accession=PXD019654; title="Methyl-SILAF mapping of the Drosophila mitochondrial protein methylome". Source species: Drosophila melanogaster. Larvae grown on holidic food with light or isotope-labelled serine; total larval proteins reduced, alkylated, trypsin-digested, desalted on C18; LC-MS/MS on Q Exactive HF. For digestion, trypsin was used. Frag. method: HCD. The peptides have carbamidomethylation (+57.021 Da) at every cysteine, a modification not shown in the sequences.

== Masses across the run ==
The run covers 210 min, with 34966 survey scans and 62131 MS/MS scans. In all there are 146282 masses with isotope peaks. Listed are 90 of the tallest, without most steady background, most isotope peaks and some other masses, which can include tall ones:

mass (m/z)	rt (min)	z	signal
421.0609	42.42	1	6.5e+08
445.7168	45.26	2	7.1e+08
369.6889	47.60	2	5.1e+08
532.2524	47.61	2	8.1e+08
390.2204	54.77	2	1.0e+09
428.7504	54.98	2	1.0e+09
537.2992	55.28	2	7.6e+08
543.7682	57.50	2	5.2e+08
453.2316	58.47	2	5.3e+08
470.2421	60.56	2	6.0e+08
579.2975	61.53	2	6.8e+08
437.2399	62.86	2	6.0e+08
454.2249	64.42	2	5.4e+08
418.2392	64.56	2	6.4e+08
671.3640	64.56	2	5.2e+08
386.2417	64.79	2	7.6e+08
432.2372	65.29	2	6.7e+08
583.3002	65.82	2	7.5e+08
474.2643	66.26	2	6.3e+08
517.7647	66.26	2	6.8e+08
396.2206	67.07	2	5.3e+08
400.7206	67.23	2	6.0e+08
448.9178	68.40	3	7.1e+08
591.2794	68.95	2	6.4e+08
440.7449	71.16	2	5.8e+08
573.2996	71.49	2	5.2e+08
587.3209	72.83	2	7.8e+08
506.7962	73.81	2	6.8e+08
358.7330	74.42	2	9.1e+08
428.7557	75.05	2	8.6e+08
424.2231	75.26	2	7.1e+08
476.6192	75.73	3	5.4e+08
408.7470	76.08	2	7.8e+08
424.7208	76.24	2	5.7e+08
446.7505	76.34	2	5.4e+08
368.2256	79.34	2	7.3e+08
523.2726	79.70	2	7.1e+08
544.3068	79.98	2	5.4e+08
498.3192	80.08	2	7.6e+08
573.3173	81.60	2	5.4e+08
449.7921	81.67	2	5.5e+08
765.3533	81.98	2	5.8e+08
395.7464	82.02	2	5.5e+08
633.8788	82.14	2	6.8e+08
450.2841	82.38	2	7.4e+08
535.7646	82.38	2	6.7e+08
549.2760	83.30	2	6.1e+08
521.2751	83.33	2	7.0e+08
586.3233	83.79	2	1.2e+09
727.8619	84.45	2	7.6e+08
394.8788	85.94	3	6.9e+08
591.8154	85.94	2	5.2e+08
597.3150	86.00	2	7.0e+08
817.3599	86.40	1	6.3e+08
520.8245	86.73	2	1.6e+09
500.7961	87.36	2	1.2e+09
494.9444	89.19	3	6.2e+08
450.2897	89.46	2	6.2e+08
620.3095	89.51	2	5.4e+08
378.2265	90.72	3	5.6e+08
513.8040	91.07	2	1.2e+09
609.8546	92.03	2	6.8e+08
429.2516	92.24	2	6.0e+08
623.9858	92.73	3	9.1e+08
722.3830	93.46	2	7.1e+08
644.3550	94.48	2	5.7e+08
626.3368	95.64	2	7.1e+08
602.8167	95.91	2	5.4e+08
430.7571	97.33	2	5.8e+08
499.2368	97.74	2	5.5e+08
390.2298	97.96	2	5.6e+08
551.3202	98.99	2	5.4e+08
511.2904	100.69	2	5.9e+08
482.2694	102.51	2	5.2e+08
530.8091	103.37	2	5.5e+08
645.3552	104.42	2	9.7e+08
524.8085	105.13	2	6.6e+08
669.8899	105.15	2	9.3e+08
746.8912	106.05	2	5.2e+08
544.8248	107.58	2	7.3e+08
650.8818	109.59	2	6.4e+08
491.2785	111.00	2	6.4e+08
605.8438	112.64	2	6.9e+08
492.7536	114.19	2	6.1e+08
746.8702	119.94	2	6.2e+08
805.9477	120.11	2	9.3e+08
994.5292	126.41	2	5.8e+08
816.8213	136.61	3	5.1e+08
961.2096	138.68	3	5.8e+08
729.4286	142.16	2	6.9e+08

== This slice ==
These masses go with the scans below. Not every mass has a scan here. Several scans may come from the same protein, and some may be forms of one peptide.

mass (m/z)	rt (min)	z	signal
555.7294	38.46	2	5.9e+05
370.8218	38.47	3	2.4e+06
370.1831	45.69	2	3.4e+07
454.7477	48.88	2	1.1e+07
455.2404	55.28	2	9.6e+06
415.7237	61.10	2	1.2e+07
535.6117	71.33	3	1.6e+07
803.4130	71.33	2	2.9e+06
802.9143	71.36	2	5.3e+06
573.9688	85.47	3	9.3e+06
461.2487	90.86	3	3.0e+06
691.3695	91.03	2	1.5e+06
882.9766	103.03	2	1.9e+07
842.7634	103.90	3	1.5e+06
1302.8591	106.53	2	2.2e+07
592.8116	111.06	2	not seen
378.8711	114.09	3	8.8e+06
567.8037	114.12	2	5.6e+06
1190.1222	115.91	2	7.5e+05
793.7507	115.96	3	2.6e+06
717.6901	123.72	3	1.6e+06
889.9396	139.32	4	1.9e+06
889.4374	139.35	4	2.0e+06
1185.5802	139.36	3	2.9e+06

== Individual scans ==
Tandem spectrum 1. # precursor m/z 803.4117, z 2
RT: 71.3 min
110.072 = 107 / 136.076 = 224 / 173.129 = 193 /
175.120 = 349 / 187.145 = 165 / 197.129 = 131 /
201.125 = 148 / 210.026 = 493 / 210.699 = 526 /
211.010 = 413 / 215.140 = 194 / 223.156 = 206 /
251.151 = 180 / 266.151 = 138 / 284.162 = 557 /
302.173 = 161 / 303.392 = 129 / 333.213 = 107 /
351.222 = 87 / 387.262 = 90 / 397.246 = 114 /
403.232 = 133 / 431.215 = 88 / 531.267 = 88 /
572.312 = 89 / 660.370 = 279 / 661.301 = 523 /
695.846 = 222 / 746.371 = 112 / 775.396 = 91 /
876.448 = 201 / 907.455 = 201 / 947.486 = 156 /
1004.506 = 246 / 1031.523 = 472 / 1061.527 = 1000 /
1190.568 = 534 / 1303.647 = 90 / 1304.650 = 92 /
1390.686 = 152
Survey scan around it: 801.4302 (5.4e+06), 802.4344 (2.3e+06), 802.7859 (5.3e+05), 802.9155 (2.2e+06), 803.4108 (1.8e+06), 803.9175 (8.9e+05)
Marked peaks: [(173.129, "int SL-CO"), (175.120, "y1+"), (187.145, "a2+"), (197.129, "b2-H2O+"), (201.125, "int SL"), (215.140, "b2+"), (284.162, "b3-H2O+"), (302.173, "b3+"), (397.246, "b4-H2O+"), (403.232, "y3+"), (431.215, "int TSLE"), (531.267, "y10++"), (660.370, "y5+"), (695.846, "y13++"), (746.371, "y14++"), (775.396, "y6+"), (876.448, "y7+"), (947.486, "y8+"), (1004.506, "y9+"), (1061.527, "y10+"), (1190.568, "y11+"), (1303.647, "y12+"), (1304.650, "y12+ M+1"), (1390.686, "y13+")]
Candidate sequences:
1. LTSLEGGATDKELDR at M+1 (99%)
Protein: Mitochondrial nucleoid factor 1 (Dmel\CG46459, A0A6H2EGA2)

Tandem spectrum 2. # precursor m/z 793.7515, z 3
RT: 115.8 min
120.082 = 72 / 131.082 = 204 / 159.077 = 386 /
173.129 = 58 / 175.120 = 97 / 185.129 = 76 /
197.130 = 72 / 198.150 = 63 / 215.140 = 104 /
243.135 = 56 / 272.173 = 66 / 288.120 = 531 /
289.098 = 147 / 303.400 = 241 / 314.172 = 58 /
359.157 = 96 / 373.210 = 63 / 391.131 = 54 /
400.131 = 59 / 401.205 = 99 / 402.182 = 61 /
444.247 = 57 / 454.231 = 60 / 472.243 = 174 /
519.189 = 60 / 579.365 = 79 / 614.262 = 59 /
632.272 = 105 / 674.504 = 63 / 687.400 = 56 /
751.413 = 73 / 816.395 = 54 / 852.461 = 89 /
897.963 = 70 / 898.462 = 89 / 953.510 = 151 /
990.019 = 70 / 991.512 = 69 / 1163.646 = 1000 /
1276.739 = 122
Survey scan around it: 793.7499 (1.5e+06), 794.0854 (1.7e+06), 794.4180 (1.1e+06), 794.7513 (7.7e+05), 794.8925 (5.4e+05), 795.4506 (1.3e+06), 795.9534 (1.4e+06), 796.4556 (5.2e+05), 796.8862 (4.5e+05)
Marked peaks: [(131.082, "a2+"), (159.077, "b2+"), (175.120, "y1+"), (185.129, "int IA"), (197.130, "int IT-H2O"), (215.140, "int IT"), (243.135, "int EI"), (288.120, "b3+"), (289.098, "int CQ"), (314.172, "int AEI"), (373.210, "a4+"), (391.131, "int TEC"), (401.205, "b4+"), (402.182, "int CQL"), (444.247, "a5+"), (454.231, "b5-H2O+"), (472.243, "b5+"), (519.189, "int TECQ"), (579.365, "y4+"), (751.413, "y6+"), (852.461, "y7+"), (897.963, "y15++"), (898.462, "y15++ M+1"), (953.510, "y8+"), (990.019, "y17++"), (1163.646, "y10+"), (1276.739, "y11+")]
Candidate sequences:
1. SAEIAITECQLPITTGDYLKR (99%)
Protein: pseudouridine 5'-phosphatase (Gs1l, E2QCN9)

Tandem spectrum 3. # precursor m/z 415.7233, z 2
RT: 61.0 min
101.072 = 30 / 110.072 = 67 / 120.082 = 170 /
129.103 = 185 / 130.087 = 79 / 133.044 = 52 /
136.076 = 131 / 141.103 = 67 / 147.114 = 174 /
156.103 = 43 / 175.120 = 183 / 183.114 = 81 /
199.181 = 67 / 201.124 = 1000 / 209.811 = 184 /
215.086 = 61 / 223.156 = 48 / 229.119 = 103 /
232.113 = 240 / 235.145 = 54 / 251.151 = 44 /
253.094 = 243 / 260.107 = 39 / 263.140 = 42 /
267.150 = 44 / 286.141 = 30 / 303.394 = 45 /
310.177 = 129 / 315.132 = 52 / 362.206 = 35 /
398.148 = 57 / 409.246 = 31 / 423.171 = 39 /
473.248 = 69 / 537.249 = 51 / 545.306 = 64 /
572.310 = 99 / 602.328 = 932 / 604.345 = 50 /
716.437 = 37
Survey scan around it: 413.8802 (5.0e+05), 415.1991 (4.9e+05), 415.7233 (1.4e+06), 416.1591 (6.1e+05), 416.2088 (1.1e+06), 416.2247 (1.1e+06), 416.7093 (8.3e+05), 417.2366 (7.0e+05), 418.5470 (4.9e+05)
Marked peaks: nothing assigned
Candidate sequences: not identified

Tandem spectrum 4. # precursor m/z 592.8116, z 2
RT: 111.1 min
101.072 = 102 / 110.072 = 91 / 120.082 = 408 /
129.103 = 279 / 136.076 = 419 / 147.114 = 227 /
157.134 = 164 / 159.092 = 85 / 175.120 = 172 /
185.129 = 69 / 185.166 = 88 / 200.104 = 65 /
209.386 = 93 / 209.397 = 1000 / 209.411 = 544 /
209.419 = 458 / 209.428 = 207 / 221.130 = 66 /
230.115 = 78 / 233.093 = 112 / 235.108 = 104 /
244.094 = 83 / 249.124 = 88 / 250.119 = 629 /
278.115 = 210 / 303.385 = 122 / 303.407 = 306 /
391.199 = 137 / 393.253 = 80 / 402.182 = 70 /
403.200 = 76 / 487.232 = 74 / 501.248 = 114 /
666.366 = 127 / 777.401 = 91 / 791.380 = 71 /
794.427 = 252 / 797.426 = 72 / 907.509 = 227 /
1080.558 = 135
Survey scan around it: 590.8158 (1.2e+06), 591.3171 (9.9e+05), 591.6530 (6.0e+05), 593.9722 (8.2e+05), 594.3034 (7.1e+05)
Marked peaks: [(101.072, "imm Q"), (120.082, "imm F"), (129.103, "y1-H2O+"), (136.076, "imm Y"), (147.114, "y1+"), (250.119, "a2+"), (278.115, "b2+"), (391.199, "b3+"), (393.253, "y3+"), (402.182, "int IQC"), (501.248, "b4-H2O+"), (666.366, "y5+"), (777.401, "y6-NH3+"), (794.427, "y6+"), (907.509, "y7+")]
Candidate sequences:
1. NYIQCIFVK (99%)
Protein: Odorant-binding protein 44a, isoform A (Obp44a, Q7K084)

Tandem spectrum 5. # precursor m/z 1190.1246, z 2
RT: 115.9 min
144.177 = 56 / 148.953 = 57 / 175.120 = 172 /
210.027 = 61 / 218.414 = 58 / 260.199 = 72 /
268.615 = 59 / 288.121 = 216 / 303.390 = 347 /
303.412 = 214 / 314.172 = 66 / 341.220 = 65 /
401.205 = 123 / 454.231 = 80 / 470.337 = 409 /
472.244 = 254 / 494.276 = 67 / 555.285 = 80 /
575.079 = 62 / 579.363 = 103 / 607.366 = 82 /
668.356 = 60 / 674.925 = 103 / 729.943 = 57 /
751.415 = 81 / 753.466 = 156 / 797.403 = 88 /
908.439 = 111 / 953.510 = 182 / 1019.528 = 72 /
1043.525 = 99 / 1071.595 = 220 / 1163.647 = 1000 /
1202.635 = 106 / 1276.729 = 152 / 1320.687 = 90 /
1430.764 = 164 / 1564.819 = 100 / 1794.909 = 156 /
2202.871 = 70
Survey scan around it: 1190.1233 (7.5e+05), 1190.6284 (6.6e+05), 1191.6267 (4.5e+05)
The same neutral mass as scan 2, in a different charge state and at about the same time. The peaks in common include that scan's b4+, b5+, y1+, y4+, y6+, y8+, y10+ and y11+.
Marked peaks: [(175.120, "y1+"), (288.121, "b3+"), (314.172, "int AEI"), (401.205, "b4+"), (454.231, "b5-H2O+"), (472.244, "b5+"), (579.363, "y4+"), (751.415, "y6+"), (797.403, "b8-H2O+"), (953.510, "y8+"), (1163.647, "y10+"), (1276.729, "y11+"), (1564.819, "y13+"), (1794.909, "y15+")]
Candidate sequences:
1. SAEIAITECQLPITTGDYLKR (99%)
Protein: pseudouridine 5'-phosphatase (Gs1l, E2QCN9)

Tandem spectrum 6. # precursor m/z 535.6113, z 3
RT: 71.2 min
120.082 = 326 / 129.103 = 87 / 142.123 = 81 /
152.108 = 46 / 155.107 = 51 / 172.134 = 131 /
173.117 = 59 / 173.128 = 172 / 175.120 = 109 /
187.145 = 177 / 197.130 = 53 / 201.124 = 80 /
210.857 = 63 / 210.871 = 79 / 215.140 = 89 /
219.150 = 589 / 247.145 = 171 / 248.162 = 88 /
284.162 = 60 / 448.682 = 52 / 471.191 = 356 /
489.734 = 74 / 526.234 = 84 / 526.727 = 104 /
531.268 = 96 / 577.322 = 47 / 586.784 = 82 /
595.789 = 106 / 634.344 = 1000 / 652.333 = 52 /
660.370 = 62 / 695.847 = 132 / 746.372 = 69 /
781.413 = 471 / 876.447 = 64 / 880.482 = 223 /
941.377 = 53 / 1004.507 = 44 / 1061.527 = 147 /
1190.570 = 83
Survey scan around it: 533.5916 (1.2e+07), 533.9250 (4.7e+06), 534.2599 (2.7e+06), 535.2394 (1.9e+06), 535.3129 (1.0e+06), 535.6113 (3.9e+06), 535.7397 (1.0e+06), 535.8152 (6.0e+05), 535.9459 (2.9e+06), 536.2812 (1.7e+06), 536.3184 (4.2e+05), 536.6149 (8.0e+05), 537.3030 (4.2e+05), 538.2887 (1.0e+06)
Marked peaks: [(175.120, "y1+"), (187.145, "a2+"), (197.130, "b2-H2O+"), (215.140, "b2+"), (284.162, "b3-H2O+"), (531.268, "y10++"), (586.784, "y11-H2O++"), (595.789, "y11++"), (652.333, "y12++"), (660.370, "y5+"), (695.847, "y13++"), (746.372, "y14++"), (876.447, "y7+"), (1004.507, "y9+"), (1061.527, "y10+"), (1190.570, "y11+")]
Candidate sequences:
1. LTSLEGGATDKELDR (99%)
Protein: Mitochondrial nucleoid factor 1 (Dmel\CG46459, A0A6H2EGA2)

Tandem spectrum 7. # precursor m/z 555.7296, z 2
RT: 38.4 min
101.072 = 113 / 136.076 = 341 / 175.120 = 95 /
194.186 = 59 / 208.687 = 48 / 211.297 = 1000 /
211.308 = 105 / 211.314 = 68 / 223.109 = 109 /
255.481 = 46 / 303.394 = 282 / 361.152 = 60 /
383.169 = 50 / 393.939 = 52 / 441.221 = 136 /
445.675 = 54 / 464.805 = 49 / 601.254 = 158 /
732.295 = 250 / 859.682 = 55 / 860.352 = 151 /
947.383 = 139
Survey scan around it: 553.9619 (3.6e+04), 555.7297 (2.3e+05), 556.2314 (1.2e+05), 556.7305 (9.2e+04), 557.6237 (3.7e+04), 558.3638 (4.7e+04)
Marked peaks: [(101.072, "imm Q"), (136.076, "imm Y"), (175.120, "y1+"), (223.109, "a2+"), (361.152, "b3-H2O+"), (441.221, "y3+"), (601.254, "y4+"), (732.295, "y5+"), (860.352, "y6+"), (947.383, "y7+")]
Candidate sequences:
1. YSQMCHER (99%)
Protein: pseudouridine 5'-phosphatase (Gs1l, E2QCN9)

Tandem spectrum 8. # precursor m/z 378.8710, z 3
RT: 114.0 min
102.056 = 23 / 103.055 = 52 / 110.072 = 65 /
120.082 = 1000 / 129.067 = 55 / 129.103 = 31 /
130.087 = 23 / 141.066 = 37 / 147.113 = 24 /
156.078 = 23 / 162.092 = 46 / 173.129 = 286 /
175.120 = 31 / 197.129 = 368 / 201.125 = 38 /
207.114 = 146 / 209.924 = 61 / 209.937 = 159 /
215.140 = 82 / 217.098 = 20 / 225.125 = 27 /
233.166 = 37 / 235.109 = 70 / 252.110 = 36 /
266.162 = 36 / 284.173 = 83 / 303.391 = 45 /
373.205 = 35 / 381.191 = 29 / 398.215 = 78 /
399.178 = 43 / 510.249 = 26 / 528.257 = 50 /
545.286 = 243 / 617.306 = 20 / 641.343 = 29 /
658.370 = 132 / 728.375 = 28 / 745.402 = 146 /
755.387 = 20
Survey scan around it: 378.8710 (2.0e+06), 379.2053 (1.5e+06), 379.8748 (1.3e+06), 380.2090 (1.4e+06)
Marked peaks: [(102.056, "a1+"), (110.072, "imm H"), (120.082, "imm F"), (129.103, "y1-H2O+"), (130.087, "y1-NH3+"), (147.113, "y1+"), (173.129, "int SL-CO"), (201.125, "int SL"), (207.114, "int FS-CO"), (215.140, "a2+"), (217.098, "int FS-H2O"), (225.125, "b2-H2O+"), (235.109, "int FS"), (252.110, "int NH"), (266.162, "y2-H2O+"), (284.173, "y2+"), (373.205, "y6++"), (381.191, "y3-NH3+"), (398.215, "y3+"), (399.178, "int FNH"), (528.257, "y4-NH3+"), (545.286, "y4+"), (641.343, "y5-NH3+"), (658.370, "y5+"), (728.375, "y6-NH3+"), (745.402, "y6+")]
Candidate sequences:
1. ELFSLFNHK (99%)
Protein: pseudouridine 5'-phosphatase (Gs1l, E2QCN9)

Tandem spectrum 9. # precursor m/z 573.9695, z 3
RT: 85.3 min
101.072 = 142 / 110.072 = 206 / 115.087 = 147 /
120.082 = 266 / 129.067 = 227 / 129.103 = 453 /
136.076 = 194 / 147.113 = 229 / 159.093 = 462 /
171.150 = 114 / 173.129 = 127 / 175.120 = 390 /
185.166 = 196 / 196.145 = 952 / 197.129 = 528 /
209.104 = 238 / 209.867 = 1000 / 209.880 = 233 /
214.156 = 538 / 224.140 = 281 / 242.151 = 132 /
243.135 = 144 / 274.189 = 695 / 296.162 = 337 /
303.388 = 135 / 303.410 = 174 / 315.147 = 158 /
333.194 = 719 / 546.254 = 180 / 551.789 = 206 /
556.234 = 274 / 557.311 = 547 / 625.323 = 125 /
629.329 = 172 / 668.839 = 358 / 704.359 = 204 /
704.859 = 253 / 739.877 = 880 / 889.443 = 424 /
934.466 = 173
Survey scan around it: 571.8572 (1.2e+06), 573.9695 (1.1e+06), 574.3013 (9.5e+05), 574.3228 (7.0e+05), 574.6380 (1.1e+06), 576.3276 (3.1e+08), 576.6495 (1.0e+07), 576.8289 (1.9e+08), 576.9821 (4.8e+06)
Marked peaks: [(101.072, "a1+"), (120.082, "imm F"), (136.076, "imm Y"), (175.120, "y1+"), (214.156, "a2+"), (224.140, "b2-H2O+"), (242.151, "b2+"), (274.189, "y2+"), (296.162, "b3-NH3+"), (551.789, "y9++"), (625.323, "y10++"), (629.329, "y5+"), (668.839, "y11++"), (704.359, "y12++"), (704.859, "y12++ M+1"), (739.877, "y13++"), (889.443, "y7+")]
Candidate sequences:
1. QIAASFGRPYPEEVR (99%)
Protein: pseudouridine 5'-phosphatase (Gs1l, E2QCN9)

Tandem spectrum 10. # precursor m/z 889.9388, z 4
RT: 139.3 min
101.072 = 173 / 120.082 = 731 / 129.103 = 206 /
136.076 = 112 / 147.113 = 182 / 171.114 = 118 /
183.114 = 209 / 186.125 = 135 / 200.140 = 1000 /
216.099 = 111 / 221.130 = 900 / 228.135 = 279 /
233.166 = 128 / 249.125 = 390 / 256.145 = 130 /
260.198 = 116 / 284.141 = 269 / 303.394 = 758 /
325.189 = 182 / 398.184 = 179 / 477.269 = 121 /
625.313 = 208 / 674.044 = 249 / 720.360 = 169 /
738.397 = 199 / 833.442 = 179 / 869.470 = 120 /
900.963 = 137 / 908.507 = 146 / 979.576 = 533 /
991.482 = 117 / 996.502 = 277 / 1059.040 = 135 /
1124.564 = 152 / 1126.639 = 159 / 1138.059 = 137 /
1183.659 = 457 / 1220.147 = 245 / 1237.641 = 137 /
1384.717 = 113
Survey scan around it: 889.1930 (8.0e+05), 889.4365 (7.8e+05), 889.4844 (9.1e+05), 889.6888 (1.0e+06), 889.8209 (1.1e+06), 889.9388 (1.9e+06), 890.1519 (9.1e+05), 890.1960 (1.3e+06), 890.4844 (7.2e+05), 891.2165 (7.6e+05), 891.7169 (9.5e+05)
Marked peaks: [(101.072, "imm Q"), (120.082, "imm F"), (129.103, "y1-H2O+"), (136.076, "imm Y"), (147.113, "y1+"), (221.130, "a2+"), (249.125, "b2+"), (477.269, "y4+"), (720.360, "y6+"), (833.442, "y7+"), (900.963, "y15++"), (991.482, "b10-H2O+"), (996.502, "y8+"), (1124.564, "y9+"), (1138.059, "y19++"), (1237.641, "y10+"), (1384.717, "y11+")]
Candidate sequences:
1. TFESTATGLTAAQCSQVLSSEFLQYLNEDSKK at M+3 (90%)
Protein: Mitochondrial nucleoid factor 1 (Dmel\CG46459, A0A6H2EGA2)

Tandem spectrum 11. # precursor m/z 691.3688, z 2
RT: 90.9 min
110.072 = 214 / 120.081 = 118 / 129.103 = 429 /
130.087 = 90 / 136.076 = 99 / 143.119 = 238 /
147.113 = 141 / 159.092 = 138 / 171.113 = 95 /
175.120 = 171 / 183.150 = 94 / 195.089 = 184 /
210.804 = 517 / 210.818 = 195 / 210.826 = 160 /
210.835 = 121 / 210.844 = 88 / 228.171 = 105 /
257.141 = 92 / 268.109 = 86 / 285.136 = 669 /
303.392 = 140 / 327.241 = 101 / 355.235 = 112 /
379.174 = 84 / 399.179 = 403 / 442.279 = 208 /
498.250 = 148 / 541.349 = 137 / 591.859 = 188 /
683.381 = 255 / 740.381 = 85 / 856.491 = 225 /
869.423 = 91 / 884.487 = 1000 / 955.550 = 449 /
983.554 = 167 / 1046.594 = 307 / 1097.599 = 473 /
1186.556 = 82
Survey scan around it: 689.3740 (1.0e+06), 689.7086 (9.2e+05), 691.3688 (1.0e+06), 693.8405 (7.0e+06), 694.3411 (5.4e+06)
Marked peaks: [(110.072, "imm H"), (120.081, "imm F"), (175.120, "y1+"), (257.141, "a2+"), (285.136, "b2+"), (399.179, "b3+"), (498.250, "b4+"), (884.487, "y8+"), (983.554, "y9+"), (1097.599, "y10+")]
Candidate sequences:
1. FHNVPLLEGAER (90%)
Protein: pseudouridine 5'-phosphatase (Gs1l, E2QCN9)

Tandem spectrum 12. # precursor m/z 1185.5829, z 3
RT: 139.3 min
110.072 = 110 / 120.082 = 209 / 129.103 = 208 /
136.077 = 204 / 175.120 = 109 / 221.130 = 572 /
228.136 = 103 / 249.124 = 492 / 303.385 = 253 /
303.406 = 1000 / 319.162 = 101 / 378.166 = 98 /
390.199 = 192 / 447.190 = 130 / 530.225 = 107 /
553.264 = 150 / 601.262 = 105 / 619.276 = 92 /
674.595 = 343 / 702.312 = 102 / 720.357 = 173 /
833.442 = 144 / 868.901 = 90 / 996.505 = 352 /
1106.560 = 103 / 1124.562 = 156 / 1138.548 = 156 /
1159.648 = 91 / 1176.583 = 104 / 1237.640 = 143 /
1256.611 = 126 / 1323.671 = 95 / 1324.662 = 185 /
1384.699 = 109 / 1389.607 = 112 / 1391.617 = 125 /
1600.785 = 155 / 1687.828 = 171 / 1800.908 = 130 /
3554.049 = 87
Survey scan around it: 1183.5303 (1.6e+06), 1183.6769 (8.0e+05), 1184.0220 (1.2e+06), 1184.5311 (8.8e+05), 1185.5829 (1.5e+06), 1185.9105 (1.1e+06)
Marked peaks: [(120.082, "imm F"), (129.103, "y1-H2O+"), (136.077, "imm Y"), (221.130, "a2+"), (228.136, "int QV"), (249.124, "b2+"), (378.166, "b3+"), (447.190, "b4-H2O+"), (619.276, "b6-H2O+"), (720.357, "y6+"), (833.442, "y7+"), (996.505, "y8+"), (1106.560, "y9-H2O+"), (1124.562, "y9+"), (1237.640, "y10+"), (1384.699, "y11+"), (1600.785, "y13+"), (1687.828, "y14+"), (1800.908, "y15+")]
Candidate sequences:
1. TFESTATGLTAAQCSQVLSSEFLQYLNEDSKK at M+1 (85%)
2. TFESTATGLTAAQCSQ(deam)VLSSEFLQYLNEDSKK (5%)
Protein: Mitochondrial nucleoid factor 1 (Dmel\CG46459, A0A6H2EGA2)

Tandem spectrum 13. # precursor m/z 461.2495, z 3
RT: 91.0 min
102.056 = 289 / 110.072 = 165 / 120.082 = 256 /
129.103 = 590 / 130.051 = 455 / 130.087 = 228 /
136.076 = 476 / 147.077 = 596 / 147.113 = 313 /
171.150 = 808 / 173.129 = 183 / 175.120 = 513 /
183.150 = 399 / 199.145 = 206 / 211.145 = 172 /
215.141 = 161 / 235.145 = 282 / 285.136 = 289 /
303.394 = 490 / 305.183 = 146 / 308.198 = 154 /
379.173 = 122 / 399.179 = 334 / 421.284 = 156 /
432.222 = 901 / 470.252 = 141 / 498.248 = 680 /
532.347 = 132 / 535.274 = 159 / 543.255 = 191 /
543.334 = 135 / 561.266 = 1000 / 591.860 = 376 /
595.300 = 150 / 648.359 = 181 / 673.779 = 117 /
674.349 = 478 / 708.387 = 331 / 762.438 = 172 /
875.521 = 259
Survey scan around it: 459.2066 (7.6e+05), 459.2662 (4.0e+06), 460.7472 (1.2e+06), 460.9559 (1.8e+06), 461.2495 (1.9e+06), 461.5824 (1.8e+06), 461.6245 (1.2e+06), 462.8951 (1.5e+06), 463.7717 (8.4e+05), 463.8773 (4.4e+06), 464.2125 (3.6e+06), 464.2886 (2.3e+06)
Same neutral mass as scan 11, at another charge and at about the same time. The peaks in common include that scan's b2+, b3+, b4+ and y1+.
Marked peaks: [(102.056, "imm E"), (110.072, "imm H"), (120.082, "imm F"), (175.120, "y1+"), (183.150, "int PL-CO"), (211.145, "int PL"), (285.136, "b2+"), (399.179, "b3+"), (432.222, "y4+"), (470.252, "a4+"), (498.248, "b4+"), (543.255, "y5-H2O+"), (561.266, "y5+"), (595.300, "b5+"), (674.349, "y6+"), (708.387, "b6+")]
Candidate sequences:
1. FHNVPLLEGAER (99%)
Protein: pseudouridine 5'-phosphatase (Gs1l, E2QCN9)

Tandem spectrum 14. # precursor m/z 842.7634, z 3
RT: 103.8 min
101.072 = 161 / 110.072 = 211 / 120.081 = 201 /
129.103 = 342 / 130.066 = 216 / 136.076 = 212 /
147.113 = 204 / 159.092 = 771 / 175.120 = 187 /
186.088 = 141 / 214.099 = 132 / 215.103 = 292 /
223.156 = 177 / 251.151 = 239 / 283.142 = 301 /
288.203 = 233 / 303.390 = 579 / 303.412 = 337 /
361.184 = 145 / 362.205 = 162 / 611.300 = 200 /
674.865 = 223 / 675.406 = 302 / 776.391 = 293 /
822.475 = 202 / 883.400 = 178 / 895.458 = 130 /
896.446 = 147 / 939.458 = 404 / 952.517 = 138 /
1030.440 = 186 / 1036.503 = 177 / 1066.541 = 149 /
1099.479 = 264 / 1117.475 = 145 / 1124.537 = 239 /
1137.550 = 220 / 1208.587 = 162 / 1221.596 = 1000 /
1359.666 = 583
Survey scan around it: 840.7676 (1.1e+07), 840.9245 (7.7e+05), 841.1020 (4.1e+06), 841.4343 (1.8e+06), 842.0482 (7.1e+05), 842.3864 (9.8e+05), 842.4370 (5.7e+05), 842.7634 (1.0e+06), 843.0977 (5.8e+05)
Marked peaks: [(110.072, "imm H"), (120.081, "imm F"), (129.103, "y1-H2O+"), (147.113, "y1+"), (223.156, "a2+"), (251.151, "b2+"), (1036.503, "y10+"), (1124.537, "b21-H2O++"), (1137.550, "y11+"), (1208.587, "y12+")]
Candidate sequences:
1. HLHANKVPFCLATSSGADMVELK at M+1 (85%)
Protein: pseudouridine 5'-phosphatase (Gs1l, E2QCN9)

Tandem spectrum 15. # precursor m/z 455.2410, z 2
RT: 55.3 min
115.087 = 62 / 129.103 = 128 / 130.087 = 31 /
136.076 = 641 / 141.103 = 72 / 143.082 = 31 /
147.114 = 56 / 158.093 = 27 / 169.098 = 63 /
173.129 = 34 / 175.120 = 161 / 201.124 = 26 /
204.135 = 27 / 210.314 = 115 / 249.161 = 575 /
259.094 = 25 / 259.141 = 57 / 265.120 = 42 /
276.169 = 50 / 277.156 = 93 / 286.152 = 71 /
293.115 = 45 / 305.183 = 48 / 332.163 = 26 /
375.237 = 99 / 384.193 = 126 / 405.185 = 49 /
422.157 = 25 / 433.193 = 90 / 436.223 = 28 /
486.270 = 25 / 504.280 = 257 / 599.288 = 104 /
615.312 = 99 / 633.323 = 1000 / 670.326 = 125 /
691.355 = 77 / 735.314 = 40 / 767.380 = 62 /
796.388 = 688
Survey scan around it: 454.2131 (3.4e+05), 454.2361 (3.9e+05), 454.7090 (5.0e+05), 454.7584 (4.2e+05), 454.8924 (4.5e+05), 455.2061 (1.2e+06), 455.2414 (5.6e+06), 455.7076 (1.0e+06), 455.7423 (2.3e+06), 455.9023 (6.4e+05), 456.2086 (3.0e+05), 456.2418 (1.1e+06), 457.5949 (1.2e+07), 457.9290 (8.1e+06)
Marked peaks: [(136.076, "imm Y"), (158.093, "y1-NH3+"), (173.129, "int VT-CO"), (175.120, "y1+"), (201.124, "int VT"), (249.161, "a2+"), (259.094, "int EE"), (265.120, "int YE-CO"), (276.169, "y2+"), (277.156, "b2+"), (293.115, "int YE"), (375.237, "y3+"), (422.157, "int YEE"), (486.270, "y4-H2O+"), (504.280, "y4+"), (615.312, "y5-H2O+"), (633.323, "y5+"), (796.388, "y6+")]
Candidate sequences:
1. IYEEVTR (98%)
Protein: pseudouridine 5'-phosphatase (Gs1l, E2QCN9)
Another precursor seems to contribute: AAPAYMTGK, 2+, precursor 455.23. Ions: b2+ 143.082, y1+ 147.114, y2+ 204.135, y3+ 305.183, y4+ 436.223, y5+ 599.288, y6+ 670.326, y7+ 767.380

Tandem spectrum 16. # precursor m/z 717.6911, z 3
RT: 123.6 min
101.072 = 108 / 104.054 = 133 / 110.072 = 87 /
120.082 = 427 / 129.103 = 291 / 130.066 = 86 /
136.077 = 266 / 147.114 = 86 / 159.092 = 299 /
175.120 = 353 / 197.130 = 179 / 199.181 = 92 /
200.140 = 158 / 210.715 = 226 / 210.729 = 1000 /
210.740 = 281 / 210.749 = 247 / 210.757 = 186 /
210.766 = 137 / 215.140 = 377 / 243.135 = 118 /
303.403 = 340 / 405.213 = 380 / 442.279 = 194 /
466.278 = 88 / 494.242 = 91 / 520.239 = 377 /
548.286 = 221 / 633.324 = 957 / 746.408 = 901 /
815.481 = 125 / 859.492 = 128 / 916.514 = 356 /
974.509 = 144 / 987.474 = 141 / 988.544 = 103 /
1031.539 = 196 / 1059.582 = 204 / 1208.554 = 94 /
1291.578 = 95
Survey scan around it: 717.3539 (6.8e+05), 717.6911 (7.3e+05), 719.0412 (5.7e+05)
Marked peaks: [(104.054, "imm M"), (110.072, "imm H"), (120.082, "imm F"), (175.120, "y1+"), (405.213, "y3+"), (466.278, "b4+"), (494.242, "b8++"), (520.239, "y4+"), (633.324, "y5+"), (746.408, "y6+"), (859.492, "y7+"), (916.514, "y8+"), (987.474, "b8+"), (1031.539, "y9+")]
Candidate sequences:
1. KVTHCVFDMDGLLLDTER at M+2 (99%)
Protein: pseudouridine 5'-phosphatase (Gs1l, E2QCN9)

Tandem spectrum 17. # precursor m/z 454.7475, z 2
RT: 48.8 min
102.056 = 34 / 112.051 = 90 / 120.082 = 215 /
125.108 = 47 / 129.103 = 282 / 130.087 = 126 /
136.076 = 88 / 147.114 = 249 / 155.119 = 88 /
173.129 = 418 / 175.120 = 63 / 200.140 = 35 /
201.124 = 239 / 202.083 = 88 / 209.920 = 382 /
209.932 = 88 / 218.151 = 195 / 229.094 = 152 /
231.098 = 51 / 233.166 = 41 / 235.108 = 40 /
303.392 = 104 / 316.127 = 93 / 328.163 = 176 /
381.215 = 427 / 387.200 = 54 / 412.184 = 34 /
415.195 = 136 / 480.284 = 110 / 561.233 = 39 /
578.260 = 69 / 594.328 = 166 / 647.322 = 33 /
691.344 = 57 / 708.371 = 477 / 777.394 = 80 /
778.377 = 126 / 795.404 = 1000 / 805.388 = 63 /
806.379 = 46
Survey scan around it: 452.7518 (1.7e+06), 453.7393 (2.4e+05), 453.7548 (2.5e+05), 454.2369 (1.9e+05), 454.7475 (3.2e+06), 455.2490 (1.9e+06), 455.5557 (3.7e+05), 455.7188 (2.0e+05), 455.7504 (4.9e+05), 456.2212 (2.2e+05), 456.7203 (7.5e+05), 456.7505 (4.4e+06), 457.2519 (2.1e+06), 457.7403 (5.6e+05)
Marked peaks: [(129.103, "y1-H2O+"), (130.087, "y1-NH3+"), (136.076, "imm Y"), (147.114, "y1+"), (173.129, "a2+"), (200.140, "y2-H2O+"), (201.124, "b2+"), (202.083, "int SN"), (218.151, "y2+"), (229.094, "int NN"), (235.108, "int YA"), (316.127, "int SNN"), (328.163, "int NNV"), (381.215, "y3+"), (412.184, "b4-NH3+"), (415.195, "int SNNV"), (480.284, "y4+"), (594.328, "y5+"), (691.344, "b6+"), (708.371, "y6+"), (777.394, "y7-H2O+"), (778.377, "y7-NH3+"), (795.404, "y7+")]
Candidate sequences:
1. LSNNVYAK (99%)
Protein: Mitochondrial nucleoid factor 1 (Dmel\CG46459, A0A6H2EGA2)

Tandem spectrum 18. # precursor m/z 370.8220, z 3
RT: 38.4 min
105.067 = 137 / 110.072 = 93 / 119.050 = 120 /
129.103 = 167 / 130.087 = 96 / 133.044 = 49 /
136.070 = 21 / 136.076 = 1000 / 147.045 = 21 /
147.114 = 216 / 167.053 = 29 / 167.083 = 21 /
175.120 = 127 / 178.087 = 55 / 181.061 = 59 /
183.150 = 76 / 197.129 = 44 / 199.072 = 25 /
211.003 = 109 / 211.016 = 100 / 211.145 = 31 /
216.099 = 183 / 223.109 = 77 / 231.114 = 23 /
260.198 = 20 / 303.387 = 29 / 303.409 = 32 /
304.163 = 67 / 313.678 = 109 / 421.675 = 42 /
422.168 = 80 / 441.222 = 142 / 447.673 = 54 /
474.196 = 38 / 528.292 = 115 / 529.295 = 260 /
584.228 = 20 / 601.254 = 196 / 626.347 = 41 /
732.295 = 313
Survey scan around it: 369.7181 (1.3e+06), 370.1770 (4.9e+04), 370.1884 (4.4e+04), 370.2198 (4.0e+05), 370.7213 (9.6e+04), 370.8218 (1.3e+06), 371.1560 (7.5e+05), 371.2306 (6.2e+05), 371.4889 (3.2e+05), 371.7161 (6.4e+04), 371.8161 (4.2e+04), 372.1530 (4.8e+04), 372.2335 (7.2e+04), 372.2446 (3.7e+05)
The same neutral mass as scan 7, at another charge and at about the same time. The peaks in common include scan 7's y1+, y3+, y4+ and y5+.
Marked peaks: [(110.072, "imm H"), (133.044, "imm C(cam)"), (136.076, "imm Y"), (175.120, "y1+"), (216.099, "int SQ"), (223.109, "a2+"), (304.163, "y2+"), (421.675, "y6-H2O++"), (422.168, "y6-NH3++"), (441.222, "y3+"), (474.196, "y7++"), (584.228, "y4-NH3+"), (601.254, "y4+"), (732.295, "y5+")]
Candidate sequences:
1. YSQMCHER (99%)
Protein: pseudouridine 5'-phosphatase (Gs1l, E2QCN9)

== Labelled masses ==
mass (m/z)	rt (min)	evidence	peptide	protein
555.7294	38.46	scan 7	YSQMCHER	Gs1l
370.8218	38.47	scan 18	YSQMCHER	Gs1l
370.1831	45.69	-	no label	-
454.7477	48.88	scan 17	LSNNVYAK	Mitochondrial nucleoid factor 1 (A0A6H2EGA2)
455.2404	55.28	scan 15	IYEEVTR	Gs1l
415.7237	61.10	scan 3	no label	-
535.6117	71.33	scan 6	LTSLEGGATDKELDR	Mitochondrial nucleoid factor 1 (A0A6H2EGA2)
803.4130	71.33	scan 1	LTSLEGGATDKELDR at M+1	Mitochondrial nucleoid factor 1 (A0A6H2EGA2)
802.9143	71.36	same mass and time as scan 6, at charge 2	LTSLEGGATDKELDR	Mitochondrial nucleoid factor 1 (A0A6H2EGA2)
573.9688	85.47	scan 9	QIAASFGRPYPEEVR	Gs1l
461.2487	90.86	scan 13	FHNVPLLEGAER	Gs1l
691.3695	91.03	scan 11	FHNVPLLEGAER	Gs1l
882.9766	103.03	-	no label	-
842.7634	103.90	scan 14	HLHANKVPFCLATSSGADMVELK at M+1	Gs1l
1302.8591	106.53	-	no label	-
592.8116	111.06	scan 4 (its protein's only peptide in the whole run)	NYIQCIFVK	Obp44a (rests on one peptide)
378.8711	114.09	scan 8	ELFSLFNHK	Gs1l
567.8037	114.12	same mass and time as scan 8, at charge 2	ELFSLFNHK	Gs1l
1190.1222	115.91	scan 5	SAEIAITECQLPITTGDYLKR	Gs1l
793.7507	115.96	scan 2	SAEIAITECQLPITTGDYLKR	Gs1l
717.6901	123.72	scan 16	KVTHCVFDMDGLLLDTER at M+2	Gs1l
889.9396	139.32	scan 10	TFESTATGLTAAQCSQVLSSEFLQYLNEDSKK at M+3	Mitochondrial nucleoid factor 1 (A0A6H2EGA2)
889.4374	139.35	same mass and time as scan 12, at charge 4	TFESTATGLTAAQCSQVLSSEFLQYLNEDSKK at M+1	Mitochondrial nucleoid factor 1 (A0A6H2EGA2)
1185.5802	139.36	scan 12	TFESTATGLTAAQCSQVLSSEFLQYLNEDSKK at M+1	Mitochondrial nucleoid factor 1 (A0A6H2EGA2)

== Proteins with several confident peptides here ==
- Scans 1, 6, 10, 12 and 17: 3 peptides of Mitochondrial nucleoid factor 1 (Dmel\CG46459, A0A6H2EGA2). These scans cover residues 37-51, 59-66 and 71-102 of its 104 residues.
- Scans 2, 5, 7, 8, 9, 11, 13, 14, 15, 16 and 18: 8 peptides of pseudouridine 5'-phosphatase (Gs1l, E2QCN9). These scans cover residues 8-47, 58-98, 102-124 and 130-138 of its 231 residues.